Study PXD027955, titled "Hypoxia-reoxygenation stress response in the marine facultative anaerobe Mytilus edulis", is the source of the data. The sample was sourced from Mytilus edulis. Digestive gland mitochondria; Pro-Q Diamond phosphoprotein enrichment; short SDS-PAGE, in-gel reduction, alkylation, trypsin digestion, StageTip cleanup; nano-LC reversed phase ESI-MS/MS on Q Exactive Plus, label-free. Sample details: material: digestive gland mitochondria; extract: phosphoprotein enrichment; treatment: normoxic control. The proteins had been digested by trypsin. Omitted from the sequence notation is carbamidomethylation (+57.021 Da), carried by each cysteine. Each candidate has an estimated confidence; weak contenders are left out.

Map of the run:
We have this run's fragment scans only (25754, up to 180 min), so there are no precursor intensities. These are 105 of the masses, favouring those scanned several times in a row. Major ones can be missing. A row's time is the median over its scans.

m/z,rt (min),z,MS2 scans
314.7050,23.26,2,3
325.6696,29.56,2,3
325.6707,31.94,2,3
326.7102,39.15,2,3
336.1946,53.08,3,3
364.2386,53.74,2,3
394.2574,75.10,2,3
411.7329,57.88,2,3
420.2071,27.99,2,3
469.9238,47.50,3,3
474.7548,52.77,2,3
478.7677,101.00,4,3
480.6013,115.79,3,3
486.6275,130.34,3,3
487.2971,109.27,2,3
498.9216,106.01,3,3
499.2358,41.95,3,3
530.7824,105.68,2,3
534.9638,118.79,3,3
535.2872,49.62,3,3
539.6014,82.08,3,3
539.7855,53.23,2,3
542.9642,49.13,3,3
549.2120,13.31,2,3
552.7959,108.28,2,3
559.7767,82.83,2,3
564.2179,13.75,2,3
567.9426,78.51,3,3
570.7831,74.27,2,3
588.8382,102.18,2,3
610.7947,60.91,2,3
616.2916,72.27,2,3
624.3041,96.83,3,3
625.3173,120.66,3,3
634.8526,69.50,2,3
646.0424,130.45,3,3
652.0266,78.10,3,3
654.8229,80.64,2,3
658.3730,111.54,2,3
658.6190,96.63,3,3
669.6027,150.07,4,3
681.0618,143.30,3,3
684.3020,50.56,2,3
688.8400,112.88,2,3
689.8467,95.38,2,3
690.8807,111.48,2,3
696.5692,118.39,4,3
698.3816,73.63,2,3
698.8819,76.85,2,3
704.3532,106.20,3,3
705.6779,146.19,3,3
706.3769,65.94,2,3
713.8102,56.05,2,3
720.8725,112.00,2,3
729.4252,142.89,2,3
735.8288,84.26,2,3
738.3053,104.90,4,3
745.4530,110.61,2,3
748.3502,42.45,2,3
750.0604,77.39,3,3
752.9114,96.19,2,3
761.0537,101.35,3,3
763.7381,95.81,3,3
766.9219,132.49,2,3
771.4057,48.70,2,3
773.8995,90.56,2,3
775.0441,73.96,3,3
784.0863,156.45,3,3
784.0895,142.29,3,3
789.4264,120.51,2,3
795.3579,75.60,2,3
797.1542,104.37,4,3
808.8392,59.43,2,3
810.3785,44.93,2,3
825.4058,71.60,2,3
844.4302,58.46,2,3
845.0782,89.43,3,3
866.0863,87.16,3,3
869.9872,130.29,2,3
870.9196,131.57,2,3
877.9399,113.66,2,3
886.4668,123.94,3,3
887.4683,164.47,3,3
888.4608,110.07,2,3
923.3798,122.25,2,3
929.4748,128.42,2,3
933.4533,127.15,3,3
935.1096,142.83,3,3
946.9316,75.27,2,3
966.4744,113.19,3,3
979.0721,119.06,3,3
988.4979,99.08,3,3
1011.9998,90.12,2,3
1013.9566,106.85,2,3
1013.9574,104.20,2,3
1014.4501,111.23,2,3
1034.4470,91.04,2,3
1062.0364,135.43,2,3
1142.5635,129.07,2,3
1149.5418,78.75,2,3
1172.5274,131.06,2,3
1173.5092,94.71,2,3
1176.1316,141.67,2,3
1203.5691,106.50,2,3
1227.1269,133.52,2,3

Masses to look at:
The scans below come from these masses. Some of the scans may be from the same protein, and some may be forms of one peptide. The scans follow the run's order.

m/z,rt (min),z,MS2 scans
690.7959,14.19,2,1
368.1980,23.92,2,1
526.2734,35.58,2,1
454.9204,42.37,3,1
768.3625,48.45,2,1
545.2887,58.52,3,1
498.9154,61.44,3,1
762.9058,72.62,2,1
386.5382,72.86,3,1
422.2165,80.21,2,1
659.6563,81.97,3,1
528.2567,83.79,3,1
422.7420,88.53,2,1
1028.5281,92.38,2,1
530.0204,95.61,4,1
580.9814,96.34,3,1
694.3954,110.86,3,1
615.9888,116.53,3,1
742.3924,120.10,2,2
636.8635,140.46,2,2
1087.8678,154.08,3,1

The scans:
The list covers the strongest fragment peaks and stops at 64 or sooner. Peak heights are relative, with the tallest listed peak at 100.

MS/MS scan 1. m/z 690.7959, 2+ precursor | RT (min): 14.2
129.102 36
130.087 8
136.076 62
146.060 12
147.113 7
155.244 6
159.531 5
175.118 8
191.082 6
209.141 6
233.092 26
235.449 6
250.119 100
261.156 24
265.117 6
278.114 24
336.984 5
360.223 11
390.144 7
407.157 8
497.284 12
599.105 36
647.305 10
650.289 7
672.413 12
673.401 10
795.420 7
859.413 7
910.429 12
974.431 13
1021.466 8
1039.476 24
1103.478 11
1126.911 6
Matched peaks: [(147.11, "y_1 +K"), (261.16, "y_2 +N"), (360.22, "y_3 +V"), (497.28, "y_4 +H"), (859.41, "y_7 +SM(+15.99)Q"), (974.43, "y_8 +D"), (1103.48, "y_9 +E"), (278.11, "b_2 +NY"), (407.16, "b_3 +E"), (129.10, "y_1-H2O"), (130.09, "y_1-NH3"), (1039.48, "y_9-CH4SO"), (250.12, "a_2"), (136.08, "immonium Y")]
Best hit: NYEDSM(+15.99)QHVNK (almost certain)
Source protein: inositol-polyphosphate 5-phosphatase (MEDL_15374, A0A8S3QWF1)

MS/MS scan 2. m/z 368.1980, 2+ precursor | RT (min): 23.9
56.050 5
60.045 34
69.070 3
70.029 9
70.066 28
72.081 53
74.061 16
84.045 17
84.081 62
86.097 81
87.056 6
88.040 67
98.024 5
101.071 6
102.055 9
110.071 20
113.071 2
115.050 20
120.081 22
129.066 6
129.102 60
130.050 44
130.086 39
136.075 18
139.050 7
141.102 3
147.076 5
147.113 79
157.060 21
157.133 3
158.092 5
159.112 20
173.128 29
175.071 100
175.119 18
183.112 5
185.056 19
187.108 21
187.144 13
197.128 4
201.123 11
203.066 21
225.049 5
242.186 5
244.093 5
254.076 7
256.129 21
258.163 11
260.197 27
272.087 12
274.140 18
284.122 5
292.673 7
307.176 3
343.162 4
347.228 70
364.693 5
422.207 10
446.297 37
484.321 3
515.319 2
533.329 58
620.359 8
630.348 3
Matched peaks: [(147.11, "y_1 +K"), (260.20, "y_2 +L"), (347.23, "y_3 +S"), (446.30, "y_4 +V"), (533.33, "y_5 +S"), (620.36, "y_6 +S"), (203.07, "b_2 +DS"), (129.10, "y_1-H2O"), (130.09, "y_1-NH3"), (242.19, "y_2-H2O"), (515.32, "y_5-H2O"), (258.16, "y_5-H2O 2+"), (185.06, "b_2-H2O"), (272.09, "b_3-H2O"), (88.04, "a_1"), (175.07, "a_2"), (159.11, "SV-CO internal"), (173.13, "SL-CO internal"), (183.11, "SL-H2O internal"), (187.11, "SV internal"), (201.12, "SL internal"), (256.13, "SSV-H2O internal"), (274.14, "SSV internal"), (60.05, "immonium S"), (72.08, "immonium V"), (84.08, "immonium K-NH3"), (86.10, "immonium L/I")]
Best hit: DSSVSLK (highly likely)
Source protein: VDAC2 (MEDL_32492, A0A8S3SPQ5)

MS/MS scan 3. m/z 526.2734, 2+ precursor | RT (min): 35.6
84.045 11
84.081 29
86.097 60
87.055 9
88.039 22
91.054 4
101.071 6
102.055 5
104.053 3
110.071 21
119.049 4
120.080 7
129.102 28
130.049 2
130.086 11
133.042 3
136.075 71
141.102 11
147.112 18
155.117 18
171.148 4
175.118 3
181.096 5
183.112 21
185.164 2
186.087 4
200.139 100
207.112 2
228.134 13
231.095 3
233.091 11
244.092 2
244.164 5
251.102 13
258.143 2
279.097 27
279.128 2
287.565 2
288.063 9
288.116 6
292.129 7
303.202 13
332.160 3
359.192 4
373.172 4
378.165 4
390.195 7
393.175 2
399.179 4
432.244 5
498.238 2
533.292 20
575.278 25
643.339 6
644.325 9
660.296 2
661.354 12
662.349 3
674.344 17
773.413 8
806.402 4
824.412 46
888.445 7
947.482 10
Matched peaks: [(147.11, "y_1 +K"), (303.20, "y_3 +GV"), (432.24, "y_4 +E"), (533.29, "y_5 +T"), (661.35, "y_6 +Q"), (824.41, "y_7 +Y"), (228.13, "b_2 +NI"), (129.10, "y_1-H2O"), (130.09, "y_1-NH3"), (258.14, "y_5-H2O 2+"), (643.34, "y_6-H2O"), (644.33, "y_6-NH3"), (806.40, "y_7-H2O"), (87.06, "a_1"), (200.14, "a_2"), (231.10, "TE internal"), (288.12, "TEG internal"), (292.13, "YQ internal"), (393.18, "YQT internal"), (84.05, "immonium E-H2O"), (84.08, "immonium K-NH3"), (86.10, "immonium L/I"), (101.07, "immonium Q"), (102.06, "immonium E"), (136.08, "immonium Y")]
Best hit: NIYQTEGVK (almost certain)
Source protein: SLC25A33_36 (MEDL_47110, A0A8S3TXB3)
Probably co-isolated: YDVVGQNEK/2 at m/z 526.26, with b_2 279.10, b_3 378.17, y_3 390.20, y_5 575.28, y_6 674.34, y_7 773.41, y_8 888.45

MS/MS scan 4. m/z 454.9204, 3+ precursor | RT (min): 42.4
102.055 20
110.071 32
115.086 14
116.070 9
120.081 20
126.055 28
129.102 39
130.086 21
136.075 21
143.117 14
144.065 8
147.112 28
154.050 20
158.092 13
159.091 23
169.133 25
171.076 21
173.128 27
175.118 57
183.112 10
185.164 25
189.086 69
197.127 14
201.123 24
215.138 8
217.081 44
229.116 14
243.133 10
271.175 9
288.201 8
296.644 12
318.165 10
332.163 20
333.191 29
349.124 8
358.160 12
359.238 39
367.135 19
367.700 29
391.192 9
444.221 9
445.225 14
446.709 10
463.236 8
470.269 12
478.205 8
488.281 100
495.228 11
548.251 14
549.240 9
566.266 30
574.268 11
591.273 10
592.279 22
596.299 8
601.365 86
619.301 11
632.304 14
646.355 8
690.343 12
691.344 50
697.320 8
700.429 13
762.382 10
Matched peaks: [(175.12, "y_1 +R"), (288.20, "y_2 +L"), (359.24, "y_3 +A"), (488.28, "y_4 +E"), (601.37, "y_5 +I"), (700.43, "y_6 +V"), (367.14, "b_3 +DNH"), (495.23, "b_4 +K"), (566.27, "b_5 +A"), (332.16, "b_6 2+ +P"), (762.38, "b_7 +V"), (158.09, "y_1-NH3"), (271.18, "y_2-NH3"), (470.27, "y_4-H2O"), (349.12, "b_3-H2O"), (478.21, "b_4-NH3"), (548.25, "b_5-H2O"), (549.24, "b_5-NH3"), (102.06, "immonium E"), (110.07, "immonium H")]
Best hit: DNHKAPVIEALR (almost certain)
Source protein: RP-L10e (MEDL_14295, A0A8S3QUV2)

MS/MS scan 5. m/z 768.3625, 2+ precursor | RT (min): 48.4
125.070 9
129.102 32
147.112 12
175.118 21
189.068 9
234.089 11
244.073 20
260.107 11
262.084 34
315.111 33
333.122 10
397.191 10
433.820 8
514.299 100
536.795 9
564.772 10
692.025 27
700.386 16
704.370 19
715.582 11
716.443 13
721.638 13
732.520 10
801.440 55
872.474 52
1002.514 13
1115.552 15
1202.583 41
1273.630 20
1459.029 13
Matched peaks: [(175.12, "y_1 +R"), (514.30, "y_4 +PLE"), (700.39, "y_6 +SV"), (801.44, "y_7 +T"), (872.47, "y_8 +A"), (1115.55, "y_10 +NE"), (1202.58, "y_11 +S"), (1273.63, "y_12 +A"), (262.08, "b_2 +CT"), (333.12, "b_3 +A"), (244.07, "b_2-H2O"), (315.11, "b_3-H2O"), (234.09, "a_2")]
Best hit: CTASNEATSVPLER picked at isotope +1 (almost certain)
Source protein: Ig-like domain-containing protein (MEDL_64408, A0A8S3VH54)

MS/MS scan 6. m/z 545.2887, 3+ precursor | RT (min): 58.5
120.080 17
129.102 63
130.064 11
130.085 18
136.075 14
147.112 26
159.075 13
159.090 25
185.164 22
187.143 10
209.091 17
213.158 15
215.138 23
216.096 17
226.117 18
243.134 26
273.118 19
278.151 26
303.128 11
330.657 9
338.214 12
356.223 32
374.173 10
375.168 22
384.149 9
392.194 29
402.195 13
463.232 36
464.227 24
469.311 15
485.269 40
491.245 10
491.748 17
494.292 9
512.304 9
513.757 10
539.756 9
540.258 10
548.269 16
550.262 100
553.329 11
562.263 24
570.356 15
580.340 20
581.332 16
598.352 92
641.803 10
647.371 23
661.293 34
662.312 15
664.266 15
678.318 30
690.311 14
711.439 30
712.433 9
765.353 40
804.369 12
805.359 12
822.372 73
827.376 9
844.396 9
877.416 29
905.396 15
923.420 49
Matched peaks: [(147.11, "y_1 +K"), (278.15, "y_2 +M"), (392.19, "y_3 +N"), (463.23, "y_4 +A"), (550.26, "y_5 +S"), (678.32, "y_6 +Q"), (765.35, "y_7 +S"), (822.37, "y_8 +G"), (923.42, "y_9 +T"), (356.22, "b_3 +NKL"), (485.27, "b_4 +E"), (598.35, "b_5 +L"), (711.44, "b_6 +L"), (129.10, "y_1-H2O"), (130.09, "y_1-NH3"), (375.17, "y_3-NH3"), (661.29, "y_6-NH3"), (330.66, "y_6-H2O 2+"), (374.17, "y_7-H2O 2+"), (804.37, "y_8-H2O"), (226.12, "b_2-NH3"), (338.21, "b_3-H2O"), (580.34, "b_5-H2O"), (581.33, "b_5-NH3"), (570.36, "a_5"), (159.08, "TG internal"), (187.14, "LT-CO internal"), (215.14, "LT internal"), (216.10, "SQ internal"), (243.13, "LE internal"), (273.12, "GSQ internal"), (303.13, "SQS internal")]
Best hit: NKLELLTGSQSANMK (almost certain)
Source protein: TBCB (MEDL_68727, A0A8S3VQ39)

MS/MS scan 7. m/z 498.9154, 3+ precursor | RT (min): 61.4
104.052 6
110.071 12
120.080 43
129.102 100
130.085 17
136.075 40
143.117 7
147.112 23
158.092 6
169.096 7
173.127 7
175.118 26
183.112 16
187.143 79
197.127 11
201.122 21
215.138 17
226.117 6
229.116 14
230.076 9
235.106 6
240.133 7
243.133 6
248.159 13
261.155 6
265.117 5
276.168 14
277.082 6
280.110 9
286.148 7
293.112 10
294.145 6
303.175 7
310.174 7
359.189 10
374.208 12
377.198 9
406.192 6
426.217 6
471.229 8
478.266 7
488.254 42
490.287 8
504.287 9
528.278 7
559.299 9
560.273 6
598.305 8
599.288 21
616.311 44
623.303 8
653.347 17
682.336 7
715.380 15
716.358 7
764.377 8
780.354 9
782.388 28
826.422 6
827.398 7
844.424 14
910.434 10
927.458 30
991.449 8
Matched peaks: [(175.12, "y_1 +R"), (303.18, "y_2 +Q"), (374.21, "y_3 +A"), (488.25, "y_4 +N"), (616.31, "y_5 +Q"), (715.38, "y_6 +V"), (844.42, "y_7 +E"), (991.45, "y_8 +M(+15.99)"), (560.27, "y_9 2+ +K"), (229.12, "b_2 +LD"), (780.35, "b_6"), (158.09, "y_1-NH3"), (286.15, "y_2-NH3"), (471.23, "y_4-NH3"), (599.29, "y_5-NH3"), (827.40, "y_7-NH3"), (927.46, "y_8-CH4SO"), (528.28, "y_9-CH4SO 2+"), (716.36, "b_6-CH4SO"), (201.12, "a_2"), (104.05, "immonium M"), (120.08, "immonium F")]
Best hit: LDFKM(+15.99)EVQNAQR (almost certain)
Source protein: ATP synthase subunit b (MEDL_26226, A0A8S3S1F7)

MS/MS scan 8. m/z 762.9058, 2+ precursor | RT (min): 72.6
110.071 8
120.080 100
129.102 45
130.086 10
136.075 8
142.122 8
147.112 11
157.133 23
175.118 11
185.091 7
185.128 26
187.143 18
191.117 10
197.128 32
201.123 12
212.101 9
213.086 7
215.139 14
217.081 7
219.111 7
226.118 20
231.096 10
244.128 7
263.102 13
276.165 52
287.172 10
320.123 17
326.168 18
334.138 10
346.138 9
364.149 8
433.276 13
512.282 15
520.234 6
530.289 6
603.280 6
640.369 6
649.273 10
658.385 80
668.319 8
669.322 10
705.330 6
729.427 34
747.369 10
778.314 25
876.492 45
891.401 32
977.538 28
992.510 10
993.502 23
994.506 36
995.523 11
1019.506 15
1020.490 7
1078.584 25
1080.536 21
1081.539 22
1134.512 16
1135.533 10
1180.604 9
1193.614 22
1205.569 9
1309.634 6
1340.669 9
Matched peaks: [(147.11, "y_1 +K"), (433.28, "y_4 +TGK"), (658.39, "y_6 +PQ"), (729.43, "y_7 +A"), (876.49, "y_8 +F"), (977.54, "y_9 +T"), (1078.58, "y_10 +T"), (1193.61, "y_11 +D"), (1340.67, "y_12 +F"), (185.13, "b_2 +LA"), (129.10, "y_1-H2O"), (130.09, "y_1-NH3"), (640.37, "y_6-H2O"), (157.13, "a_2"), (287.17, "TGK internal"), (334.14, "AFD internal"), (346.14, "FDT-H2O internal"), (364.15, "FDT internal"), (512.28, "PQTGK internal"), (120.08, "immonium F")]
Best hit: LAFDTTFAPQTGKK (almost certain)
Source protein: VDAC2 (MEDL_32492, A0A8S3SPQ5)

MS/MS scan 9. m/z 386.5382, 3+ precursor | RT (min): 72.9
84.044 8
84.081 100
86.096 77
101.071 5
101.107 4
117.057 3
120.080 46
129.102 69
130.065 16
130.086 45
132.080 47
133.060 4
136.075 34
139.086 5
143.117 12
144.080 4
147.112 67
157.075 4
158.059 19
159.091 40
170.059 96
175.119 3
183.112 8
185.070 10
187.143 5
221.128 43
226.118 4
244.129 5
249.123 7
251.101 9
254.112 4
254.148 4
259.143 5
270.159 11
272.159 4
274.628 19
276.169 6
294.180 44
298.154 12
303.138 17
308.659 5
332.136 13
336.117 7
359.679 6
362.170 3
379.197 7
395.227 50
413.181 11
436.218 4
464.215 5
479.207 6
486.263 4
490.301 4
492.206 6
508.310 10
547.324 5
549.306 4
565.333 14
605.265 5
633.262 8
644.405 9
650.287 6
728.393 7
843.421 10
Matched peaks: [(147.11, "y_1 +K"), (294.18, "y_2 +F"), (395.23, "y_3 +T"), (508.31, "y_4 +L"), (565.33, "y_5 +G"), (728.39, "y_6 +Y"), (843.42, "y_7 +D"), (486.26, "y_8 2+ +K"), (650.29, "b_5"), (129.10, "y_1-H2O"), (130.09, "y_1-NH3"), (276.17, "y_2-H2O"), (490.30, "y_4-H2O"), (547.32, "y_5-H2O"), (298.15, "b_2-NH3"), (413.18, "b_3-NH3"), (633.26, "b_5-NH3"), (221.13, "TF-CO internal"), (244.13, "KD internal"), (249.12, "TF internal"), (254.15, "GLT-H2O internal"), (272.16, "GLT internal"), (336.12, "DYG internal"), (464.22, "KDYG internal"), (84.08, "immonium K-NH3"), (86.10, "immonium L/I"), (101.11, "immonium K"), (120.08, "immonium F"), (136.08, "immonium Y"), (159.09, "immonium W")]
Best hit: WKDYGLTFK (almost certain)
Source protein: VDAC2 (MEDL_32492, A0A8S3SPQ5)

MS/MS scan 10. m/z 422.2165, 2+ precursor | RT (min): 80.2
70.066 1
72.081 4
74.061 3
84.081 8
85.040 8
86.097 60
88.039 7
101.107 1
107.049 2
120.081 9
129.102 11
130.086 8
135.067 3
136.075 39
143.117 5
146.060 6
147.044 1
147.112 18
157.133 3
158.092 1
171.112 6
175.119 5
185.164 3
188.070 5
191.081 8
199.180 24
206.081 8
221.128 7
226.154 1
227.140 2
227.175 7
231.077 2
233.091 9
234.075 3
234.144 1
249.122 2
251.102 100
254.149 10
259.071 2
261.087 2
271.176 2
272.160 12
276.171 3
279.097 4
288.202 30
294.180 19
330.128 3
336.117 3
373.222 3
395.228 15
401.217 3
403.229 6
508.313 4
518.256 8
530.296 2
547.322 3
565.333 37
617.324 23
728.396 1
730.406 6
Against scan 9, this peptide measures about 314.17 Da lighter. Shared peaks include scan 9's y_1, y_2, y_3, y_4, y_5 and y_6. Shifted by that mass: scan 9's b_5 to 336.12 (b_3 here).
Matched peaks: [(147.11, "y_1 +K"), (294.18, "y_2 +F"), (395.23, "y_3 +T"), (508.31, "y_4 +L"), (565.33, "y_5 +G"), (728.40, "y_6 +Y"), (279.10, "b_2 +DY"), (336.12, "b_3 +G"), (129.10, "y_1-H2O"), (130.09, "y_1-NH3"), (276.17, "y_2-H2O"), (547.32, "y_5-H2O"), (261.09, "b_2-H2O"), (88.04, "a_1"), (251.10, "a_2"), (143.12, "GL-CO internal"), (171.11, "GL internal"), (221.13, "TF-CO internal"), (249.12, "TF internal"), (254.15, "GLT-H2O internal"), (272.16, "GLT internal"), (74.06, "immonium T"), (84.08, "immonium K-NH3"), (86.10, "immonium L/I"), (101.11, "immonium K"), (120.08, "immonium F"), (136.08, "immonium Y")]
Best hit: DYGLTFK (almost certain)
Source protein: VDAC2 (MEDL_32492, A0A8S3SPQ5)

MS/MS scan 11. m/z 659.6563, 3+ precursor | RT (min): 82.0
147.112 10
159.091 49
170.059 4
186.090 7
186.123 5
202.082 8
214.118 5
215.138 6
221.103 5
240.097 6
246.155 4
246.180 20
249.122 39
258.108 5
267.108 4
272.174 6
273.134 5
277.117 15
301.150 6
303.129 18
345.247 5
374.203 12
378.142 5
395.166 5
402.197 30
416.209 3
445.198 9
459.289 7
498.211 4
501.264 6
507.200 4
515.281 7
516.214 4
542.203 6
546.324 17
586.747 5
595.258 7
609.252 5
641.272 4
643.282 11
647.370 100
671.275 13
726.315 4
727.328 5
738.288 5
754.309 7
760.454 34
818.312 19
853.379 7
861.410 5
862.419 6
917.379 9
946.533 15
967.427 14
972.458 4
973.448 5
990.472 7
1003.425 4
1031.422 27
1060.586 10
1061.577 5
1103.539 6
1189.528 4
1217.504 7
Matched peaks: [(147.11, "y_1 +K"), (246.18, "y_2 +V"), (345.25, "y_3 +V"), (459.29, "y_4 +N"), (546.32, "y_5 +S"), (647.37, "y_6 +T"), (760.45, "y_7 +I"), (946.53, "y_8 +W"), (1060.59, "y_9 +N"), (277.12, "b_2 +FE"), (671.28, "b_5 +QEH"), (818.31, "b_6 +M(+15.99)"), (917.38, "b_7 +V"), (1031.42, "b_8 +N"), (516.21, "b_8 2+"), (1217.50, "b_9 +W"), (609.25, "b_9 2+"), (754.31, "b_6-CH4SO"), (853.38, "b_7-CH4SO"), (967.43, "b_8-CH4SO"), (249.12, "a_2"), (643.28, "a_5"), (1003.43, "a_8"), (186.12, "VN-CO internal"), (202.08, "SN internal"), (214.12, "VN internal"), (215.14, "IT internal"), (240.10, "EQ-H2O internal"), (258.11, "EQ internal"), (267.11, "EH internal"), (301.15, "SNV internal"), (303.13, "TSN internal"), (395.17, "QEH internal"), (402.20, "TSNV internal"), (416.21, "ITSN internal"), (498.21, "HM(+15.99)VN internal"), (542.20, "QEHM(+15.99) internal"), (159.09, "immonium W")]
Best hit: FEQEHM(+15.99)VNWITSNVVK (almost certain)
Source protein: ATP synthase subunit b (MEDL_26226, A0A8S3S1F7)

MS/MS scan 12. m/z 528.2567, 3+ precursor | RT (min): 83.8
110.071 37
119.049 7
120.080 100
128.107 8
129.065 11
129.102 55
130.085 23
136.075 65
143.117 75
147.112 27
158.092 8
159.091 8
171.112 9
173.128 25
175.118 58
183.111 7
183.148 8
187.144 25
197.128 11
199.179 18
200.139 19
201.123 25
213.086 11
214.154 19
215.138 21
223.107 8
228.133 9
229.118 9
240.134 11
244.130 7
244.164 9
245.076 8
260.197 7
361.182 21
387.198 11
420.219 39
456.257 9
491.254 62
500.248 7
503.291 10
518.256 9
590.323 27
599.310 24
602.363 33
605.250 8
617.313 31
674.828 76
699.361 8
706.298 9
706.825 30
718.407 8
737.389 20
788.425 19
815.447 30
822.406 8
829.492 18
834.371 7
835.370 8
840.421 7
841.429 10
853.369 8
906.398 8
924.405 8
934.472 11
Matched peaks: -
Best hit: unassigned
Some peaks fit a peptide that may have been co-isolated: ITPSYVAFTEDGER/3 at m/z 528.92, with y_1 175.12, b_2 215.14, y_3 361.18, y_5 605.25, y_6 706.30, y_7 853.37, y_8 924.41

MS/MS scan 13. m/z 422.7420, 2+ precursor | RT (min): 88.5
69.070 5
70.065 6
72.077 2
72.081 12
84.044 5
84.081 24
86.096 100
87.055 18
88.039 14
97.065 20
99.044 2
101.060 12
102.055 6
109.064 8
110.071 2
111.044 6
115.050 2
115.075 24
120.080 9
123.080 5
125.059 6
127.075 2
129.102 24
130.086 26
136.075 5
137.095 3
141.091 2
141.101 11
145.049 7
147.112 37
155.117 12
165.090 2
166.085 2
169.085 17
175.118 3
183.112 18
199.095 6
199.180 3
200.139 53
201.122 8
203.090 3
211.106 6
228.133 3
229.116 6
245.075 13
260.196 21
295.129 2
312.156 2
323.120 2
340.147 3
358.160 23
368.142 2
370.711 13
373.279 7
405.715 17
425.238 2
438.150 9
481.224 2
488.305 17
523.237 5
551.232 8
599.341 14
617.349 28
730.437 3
Matched peaks: [(147.11, "y_1 +K"), (260.20, "y_2 +I"), (373.28, "y_3 +L"), (488.31, "y_4 +D"), (617.35, "y_5 +E"), (730.44, "y_6 +L"), (228.13, "b_2 +NL"), (129.10, "y_1-H2O"), (130.09, "y_1-NH3"), (599.34, "y_5-H2O"), (211.11, "b_2-NH3"), (340.15, "b_3-NH3"), (87.06, "a_1"), (200.14, "a_2"), (201.12, "DL-CO internal"), (229.12, "DL internal"), (245.08, "ED internal"), (358.16, "LED internal"), (84.04, "immonium E-H2O"), (84.08, "immonium K-NH3"), (86.10, "immonium L/I"), (88.04, "immonium D"), (102.06, "immonium E")]
Best hit: NLEDLIK (about even); alternatively NIEDILK (about even)
The I/L forms fit the peaks equally well.
Source protein: ARHGEF12 (MEDL_16250, A0A8S3R9B0)

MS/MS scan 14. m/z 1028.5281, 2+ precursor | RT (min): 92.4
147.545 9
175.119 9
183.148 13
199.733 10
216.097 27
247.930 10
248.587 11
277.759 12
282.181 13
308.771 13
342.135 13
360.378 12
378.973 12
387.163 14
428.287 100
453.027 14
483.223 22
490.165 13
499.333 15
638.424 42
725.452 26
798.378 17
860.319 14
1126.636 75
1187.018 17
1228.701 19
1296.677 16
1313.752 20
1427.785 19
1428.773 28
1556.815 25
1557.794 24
Matched peaks: [(428.29, "y_4"), (638.42, "y_6 +PL"), (725.45, "y_7 +S"), (1126.64, "y_11"), (1427.79, "y_14 +DSV"), (1556.82, "y_15 +E"), (216.10, "b_2 +SQ"), (387.16, "b_4 +GN"), (483.22, "b_5-NH3"), (282.18, "PLA internal")]
Best hit: SQGNLEDSVVSSQSPLPLAK (highly likely)
Source protein: inositol-polyphosphate 5-phosphatase (MEDL_15374, A0A8S3QWF1)

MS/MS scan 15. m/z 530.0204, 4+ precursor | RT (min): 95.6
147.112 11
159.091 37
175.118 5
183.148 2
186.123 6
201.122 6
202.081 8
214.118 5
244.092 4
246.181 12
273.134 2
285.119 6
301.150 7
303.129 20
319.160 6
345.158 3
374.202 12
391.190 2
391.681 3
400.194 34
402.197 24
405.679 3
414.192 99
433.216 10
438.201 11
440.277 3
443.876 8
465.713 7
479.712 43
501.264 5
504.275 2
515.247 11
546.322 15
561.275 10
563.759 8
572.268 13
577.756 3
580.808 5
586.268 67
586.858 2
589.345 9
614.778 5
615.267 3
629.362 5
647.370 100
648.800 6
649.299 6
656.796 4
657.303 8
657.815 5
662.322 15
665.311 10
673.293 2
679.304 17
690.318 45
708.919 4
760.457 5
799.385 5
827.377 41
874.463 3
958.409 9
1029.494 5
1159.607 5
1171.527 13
Relative to scan 11, the neutral mass is about 140.11 Da heavier. The peaks in common include scan 11's y_1, y_2, y_5, y_6 and y_7. Moved by the same mass, divided by the ion's charge: that scan's b_6 to 958.41 (b_7 here), b_8 to 1171.53 (b_9 here), b_8 2+ to 586.27 (b_9 2+ here), b_9 2+ to 679.30 (b_10 2+ here).
Matched peaks: [(147.11, "y_1 +K"), (246.18, "y_2 +V"), (546.32, "y_5 +SNV"), (647.37, "y_6 +T"), (760.46, "y_7 +I"), (433.22, "b_3 +RFE"), (561.28, "b_4 +Q"), (690.32, "b_5 +E"), (827.38, "b_6 +H"), (414.19, "b_6 2+"), (958.41, "b_7 +M"), (479.71, "b_7 2+"), (1171.53, "b_9 +VN"), (586.27, "b_9 2+"), (679.30, "b_10 2+ +W"), (629.36, "y_6-H2O"), (673.29, "b_5-NH3"), (405.68, "b_6-NH3 2+"), (577.76, "b_9-NH3 2+"), (662.32, "a_5"), (799.39, "a_6"), (186.12, "VN-CO internal"), (202.08, "SN internal"), (214.12, "VN internal"), (285.12, "TSN-H2O internal"), (301.15, "SNV internal"), (303.13, "TSN internal"), (345.16, "MVN internal"), (400.19, "VNW internal"), (402.20, "TSNV internal"), (159.09, "immonium W")]
Best hit: RFEQEHMVNWITSNVVK (almost certain)
Source protein: ATP synthase subunit b (MEDL_26226, A0A8S3S1F7)

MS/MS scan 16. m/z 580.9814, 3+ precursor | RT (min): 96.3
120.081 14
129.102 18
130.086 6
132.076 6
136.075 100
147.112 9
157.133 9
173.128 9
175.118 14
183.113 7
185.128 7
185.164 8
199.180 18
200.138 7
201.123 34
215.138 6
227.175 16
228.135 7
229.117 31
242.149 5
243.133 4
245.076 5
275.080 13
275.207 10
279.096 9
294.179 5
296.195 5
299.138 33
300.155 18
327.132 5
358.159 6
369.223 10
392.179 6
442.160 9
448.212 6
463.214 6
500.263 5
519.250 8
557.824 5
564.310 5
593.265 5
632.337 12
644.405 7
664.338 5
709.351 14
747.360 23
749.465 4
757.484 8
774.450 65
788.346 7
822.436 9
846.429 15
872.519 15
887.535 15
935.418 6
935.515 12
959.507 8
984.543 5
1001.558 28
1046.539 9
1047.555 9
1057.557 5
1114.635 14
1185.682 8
Matched peaks: [(147.11, "y_1 +K"), (275.21, "y_2 +K"), (644.41, "y_5 +QQI"), (757.48, "y_6 +L"), (872.52, "y_7 +D"), (1001.56, "y_8 +E"), (1114.64, "y_9 +L"), (557.82, "y_9 2+"), (1185.68, "y_10 +A"), (327.13, "b_2 +YY"), (442.16, "b_3 +D"), (129.10, "y_1-H2O"), (130.09, "y_1-NH3"), (984.54, "y_8-NH3"), (299.14, "a_2"), (300.16, "DLA internal"), (358.16, "LED internal"), (392.18, "YDL internal"), (463.21, "YDLA internal"), (136.08, "immonium Y")]
Best hit: YYDLALEDLQQIKK picked at isotope +1 (almost certain)
Source protein: ARHGEF12 (MEDL_16250, A0A8S3R9B0)

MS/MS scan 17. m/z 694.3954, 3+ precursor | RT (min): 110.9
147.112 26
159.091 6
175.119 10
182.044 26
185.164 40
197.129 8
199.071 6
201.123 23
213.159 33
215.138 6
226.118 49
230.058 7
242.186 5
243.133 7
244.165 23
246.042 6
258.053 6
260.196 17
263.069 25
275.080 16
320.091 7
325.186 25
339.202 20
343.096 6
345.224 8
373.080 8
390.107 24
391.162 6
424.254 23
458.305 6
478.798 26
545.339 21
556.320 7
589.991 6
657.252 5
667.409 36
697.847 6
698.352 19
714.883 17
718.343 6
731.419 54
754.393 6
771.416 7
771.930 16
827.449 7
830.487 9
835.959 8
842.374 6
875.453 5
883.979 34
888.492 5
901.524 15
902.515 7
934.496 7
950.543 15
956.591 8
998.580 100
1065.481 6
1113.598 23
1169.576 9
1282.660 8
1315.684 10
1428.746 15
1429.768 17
Matched peaks: [(147.11, "y_1 +K"), (260.20, "y_2 +L"), (956.59, "y_8"), (478.80, "y_8 2+"), (1315.68, "y_11 +EDD"), (1428.75, "y_12 +L"), (714.88, "y_12 2+"), (771.42, "y_13 2+ +I"), (883.98, "y_15 2+ +PQ"), (934.50, "y_16 2+ +T"), (213.16, "b_2 +IV"), (242.19, "y_2-H2O"), (185.16, "a_2"), (339.20, "PQI internal")]
Best hit: IVTPQILEDDVRQEAILK picked at isotope +1 (highly likely)
Source protein: Large ribosomal subunit protein uL16m (MEDL_21705, A0A8S3RL38)

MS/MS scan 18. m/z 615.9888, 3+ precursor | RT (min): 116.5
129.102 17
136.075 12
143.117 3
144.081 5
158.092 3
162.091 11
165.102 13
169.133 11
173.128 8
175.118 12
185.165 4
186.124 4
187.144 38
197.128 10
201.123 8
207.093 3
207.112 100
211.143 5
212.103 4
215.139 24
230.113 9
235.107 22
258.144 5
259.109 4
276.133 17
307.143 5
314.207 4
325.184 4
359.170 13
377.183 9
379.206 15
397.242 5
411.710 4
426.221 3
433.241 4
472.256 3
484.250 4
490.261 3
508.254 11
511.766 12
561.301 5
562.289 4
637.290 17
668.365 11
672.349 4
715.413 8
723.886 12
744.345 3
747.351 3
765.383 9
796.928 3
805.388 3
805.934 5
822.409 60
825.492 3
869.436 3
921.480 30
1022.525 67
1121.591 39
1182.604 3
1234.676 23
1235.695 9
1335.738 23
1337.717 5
Matched peaks: [(175.12, "y_1 +R"), (379.21, "y_3 +GF"), (508.25, "y_4 +E"), (637.29, "y_5 +E"), (765.38, "y_6 +K"), (822.41, "y_7 +G"), (411.71, "y_7 2+"), (921.48, "y_8 +V"), (1022.53, "y_9 +T"), (511.77, "y_9 2+"), (1121.59, "y_10 +V"), (561.30, "y_10 2+"), (1234.68, "y_11 +L"), (1335.74, "y_12 +T"), (668.37, "y_12 2+"), (805.93, "y_14 2+ +FQ"), (235.11, "b_2 +SF"), (1337.72, "b_12"), (158.09, "y_1-NH3"), (805.39, "y_7-NH3"), (723.89, "y_13-NH3 2+"), (796.93, "y_14-H2O 2+"), (207.11, "a_2"), (173.13, "VT-CO internal"), (186.12, "GK internal"), (187.14, "TL-CO internal"), (197.13, "TL-H2O internal"), (201.12, "VT internal"), (212.10, "QT-H2O internal"), (215.14, "TL internal"), (230.11, "QT internal"), (258.14, "KE internal"), (276.13, "FQ internal"), (314.21, "TLV internal"), (359.17, "FQT-H2O internal"), (377.18, "FQT internal")]
Best hit: SFFQTLVTVGKEEGFR picked at isotope +1 (almost certain)
Source protein: SLC25A33_36 (MEDL_47110, A0A8S3TXB3)

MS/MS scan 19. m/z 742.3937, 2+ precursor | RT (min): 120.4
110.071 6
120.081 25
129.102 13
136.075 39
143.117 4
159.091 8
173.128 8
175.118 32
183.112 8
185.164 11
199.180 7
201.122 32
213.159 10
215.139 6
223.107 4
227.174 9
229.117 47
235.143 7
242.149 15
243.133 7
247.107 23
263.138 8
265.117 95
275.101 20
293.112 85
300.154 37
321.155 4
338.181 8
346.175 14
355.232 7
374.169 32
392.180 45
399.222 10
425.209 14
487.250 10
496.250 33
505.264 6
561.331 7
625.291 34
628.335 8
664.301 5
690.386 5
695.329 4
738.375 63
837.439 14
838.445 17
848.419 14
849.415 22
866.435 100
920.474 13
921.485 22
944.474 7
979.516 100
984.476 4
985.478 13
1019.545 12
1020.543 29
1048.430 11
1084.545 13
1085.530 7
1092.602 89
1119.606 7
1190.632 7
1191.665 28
Matched peaks: [(175.12, "y_1 +R"), (338.18, "y_2 +Y"), (425.21, "y_3 +S"), (496.25, "y_4 +A"), (625.29, "y_5 +E"), (738.38, "y_6 +L"), (866.44, "y_7 +Q"), (979.52, "y_8 +L"), (1092.60, "y_9 +L"), (1191.67, "y_10 +V"), (293.11, "b_2 +EY"), (392.18, "b_3 +V"), (505.26, "b_4 +L"), (321.16, "y_2-NH3"), (848.42, "y_7-H2O"), (849.42, "y_7-NH3"), (275.10, "b_2-H2O"), (374.17, "b_3-H2O"), (487.25, "b_4-H2O"), (265.12, "a_2"), (185.16, "VL-CO internal"), (199.18, "LL-CO internal"), (213.16, "VL internal"), (215.14, "LE-CO internal"), (227.17, "LL internal"), (235.14, "YV-CO internal"), (242.15, "LQ internal"), (243.13, "LE internal"), (263.14, "YV internal"), (355.23, "LLQ internal"), (136.08, "immonium Y")]
Best hit: EYVLLQLEASYR (almost certain)
Source protein: ATP synthase subunit b (MEDL_26226, A0A8S3S1F7)

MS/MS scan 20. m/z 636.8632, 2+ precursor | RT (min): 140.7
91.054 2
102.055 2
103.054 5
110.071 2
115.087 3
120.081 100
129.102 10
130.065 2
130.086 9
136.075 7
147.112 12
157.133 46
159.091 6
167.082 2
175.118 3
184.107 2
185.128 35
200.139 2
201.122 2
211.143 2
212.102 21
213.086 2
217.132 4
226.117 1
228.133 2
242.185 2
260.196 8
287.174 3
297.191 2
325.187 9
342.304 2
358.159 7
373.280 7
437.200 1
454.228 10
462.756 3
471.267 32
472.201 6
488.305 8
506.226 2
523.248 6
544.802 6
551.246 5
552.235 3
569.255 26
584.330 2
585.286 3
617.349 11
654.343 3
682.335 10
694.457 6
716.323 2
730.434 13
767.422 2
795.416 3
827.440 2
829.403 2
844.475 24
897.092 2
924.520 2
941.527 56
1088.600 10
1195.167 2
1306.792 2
Matched peaks: [(147.11, "y_1 +K"), (260.20, "y_2 +L"), (373.28, "y_3 +I"), (488.31, "y_4 +D"), (617.35, "y_5 +E"), (730.43, "y_6 +I"), (844.48, "y_7 +N"), (941.53, "y_8 +P"), (471.27, "y_8 2+"), (1088.60, "y_9 +F"), (544.80, "y_9 2+"), (185.13, "b_2 +AL"), (129.10, "y_1-H2O"), (130.09, "y_1-NH3"), (242.19, "y_2-H2O"), (462.76, "y_8-NH3 2+"), (157.13, "a_2"), (184.11, "PN-CO internal"), (200.14, "NI-CO internal"), (212.10, "PN internal"), (228.13, "NI internal"), (325.19, "PNI internal"), (358.16, "IED internal"), (454.23, "PNIE internal"), (472.20, "NIED internal"), (569.26, "PNIED internal"), (682.34, "PNIEDI internal"), (102.06, "immonium E"), (120.08, "immonium F")]
Best hit: ALFPNIEDILK (almost certain)
Source protein: ARHGEF12 (MEDL_16250, A0A8S3R9B0)

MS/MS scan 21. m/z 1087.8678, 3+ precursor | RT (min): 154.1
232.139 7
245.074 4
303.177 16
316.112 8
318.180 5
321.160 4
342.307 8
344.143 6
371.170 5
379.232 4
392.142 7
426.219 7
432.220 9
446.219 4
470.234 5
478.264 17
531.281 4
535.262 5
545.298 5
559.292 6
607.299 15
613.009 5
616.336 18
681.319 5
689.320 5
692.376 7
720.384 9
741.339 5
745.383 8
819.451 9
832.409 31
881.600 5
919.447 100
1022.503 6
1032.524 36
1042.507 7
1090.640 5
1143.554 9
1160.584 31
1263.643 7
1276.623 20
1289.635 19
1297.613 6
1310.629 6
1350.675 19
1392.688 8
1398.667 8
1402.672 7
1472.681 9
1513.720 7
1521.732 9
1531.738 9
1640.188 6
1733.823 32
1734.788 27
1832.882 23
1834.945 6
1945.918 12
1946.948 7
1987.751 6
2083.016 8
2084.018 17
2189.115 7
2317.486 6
Matched peaks: [(232.14, "y_2 +GR"), (303.18, "y_3 +A"), (432.22, "y_4 +E"), (545.30, "y_5 +L"), (616.34, "y_6 +A"), (745.38, "y_7 +E"), (832.41, "y_8 +S"), (1032.52, "y_10 +LS"), (1160.58, "y_11 +Q"), (1289.64, "y_12 +E"), (1531.74, "y_14 +EL"), (1733.82, "y_16 +SD"), (1832.88, "y_17 +V"), (2083.02, "y_19 +HL"), (1276.62, "y_23 2+"), (1521.73, "y_27 2+"), (318.18, "b_3 +AFV"), (919.45, "b_8"), (1143.55, "y_11-NH3"), (1513.72, "y_14-H2O"), (1297.61, "b_11-H2O"), (245.07, "DE internal"), (344.14, "VDE internal"), (371.17, "PLC internal"), (392.14, "DEF internal"), (607.30, "PLCVH internal"), (720.38, "PLCVHL internal"), (2084.02, "y_19 M+1")]
Best hit: AFVDEFPLCVHLVSDELEQLSSEALEAGR picked at isotope +1 (almost certain)
Source protein: RP-L10e (MEDL_14295, A0A8S3QUV2)

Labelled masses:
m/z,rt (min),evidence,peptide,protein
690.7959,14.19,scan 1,NYEDSM(+15.99)QHVNK,inositol-polyphosphate 5-phosphatase (A0A8S3QWF1)
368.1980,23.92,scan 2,DSSVSLK,VDAC2 (A0A8S3SPQ5)
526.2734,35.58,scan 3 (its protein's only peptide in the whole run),NIYQTEGVK,SLC25A33_36 (A0A8S3TXB3) (rests on one peptide)
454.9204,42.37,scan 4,DNHKAPVIEALR,RP-L10e (A0A8S3QUV2)
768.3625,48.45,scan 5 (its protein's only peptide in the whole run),CTASNEATSVPLER picked at isotope +1,Ig-like domain-containing protein (A0A8S3VH54) (rests on one peptide)
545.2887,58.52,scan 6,NKLELLTGSQSANMK,TBCB (A0A8S3VQ39)
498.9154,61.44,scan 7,LDFKM(+15.99)EVQNAQR,ATP synthase subunit b (A0A8S3S1F7)
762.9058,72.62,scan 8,LAFDTTFAPQTGKK,VDAC2 (A0A8S3SPQ5)
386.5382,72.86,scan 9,WKDYGLTFK,VDAC2 (A0A8S3SPQ5)
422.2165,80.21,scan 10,DYGLTFK,VDAC2 (A0A8S3SPQ5)
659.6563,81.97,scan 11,FEQEHM(+15.99)VNWITSNVVK,ATP synthase subunit b (A0A8S3S1F7)
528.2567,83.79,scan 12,not assigned,-
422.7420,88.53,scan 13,NLEDLIK (I or L uncertain),ARHGEF12 (A0A8S3R9B0)
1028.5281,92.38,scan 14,SQGNLEDSVVSSQSPLPLAK,inositol-polyphosphate 5-phosphatase (A0A8S3QWF1)
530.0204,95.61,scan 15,RFEQEHMVNWITSNVVK,ATP synthase subunit b (A0A8S3S1F7)
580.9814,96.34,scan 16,YYDLALEDLQQIKK picked at isotope +1,ARHGEF12 (A0A8S3R9B0)
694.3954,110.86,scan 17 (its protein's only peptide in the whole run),IVTPQILEDDVRQEAILK picked at isotope +1,Large ribosomal subunit protein uL16m (A0A8S3RL38) (rests on one peptide)
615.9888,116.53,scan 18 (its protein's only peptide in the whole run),SFFQTLVTVGKEEGFR picked at isotope +1,SLC25A33_36 (A0A8S3TXB3) (rests on one peptide)
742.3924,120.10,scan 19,EYVLLQLEASYR,ATP synthase subunit b (A0A8S3S1F7)
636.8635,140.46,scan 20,ALFPNIEDILK,ARHGEF12 (A0A8S3R9B0)
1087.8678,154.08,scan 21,AFVDEFPLCVHLVSDELEQLSSEALEAGR picked at isotope +1,RP-L10e (A0A8S3QUV2)

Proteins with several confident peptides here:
- Scans 1 and 14: 2 peptides of inositol-polyphosphate 5-phosphatase (MEDL_15374, A0A8S3QWF1). These scans cover residues 56-66 and 443-462 of its 683 residues.
- Scans 2, 8, 9 and 10: 4 peptides of VDAC2 (MEDL_32492, A0A8S3SPQ5). These scans cover residues 102-110, 135-148 and 268-274 of its 321 residues.
- Scans 3 and 18: 2 peptides of SLC25A33_36 (MEDL_47110, A0A8S3TXB3). These scans cover residues 187-195 and 277-292 of its 335 residues.
- Scans 4 and 21: 2 peptides of RP-L10e (MEDL_14295, A0A8S3QUV2). These scans cover residues 41-69 and 142-153 of its 213 residues.
- Scans 7, 11, 15 and 19: 4 peptides of ATP synthase subunit b (MEDL_26226, A0A8S3S1F7). These scans cover residues 206-217 and 231-259 of its 288 residues.
- Scans 13, 16 and 20: 3 peptides of ARHGEF12 (MEDL_16250, A0A8S3R9B0). These scans cover residues 163-176 and 908-918 of its 1757 residues.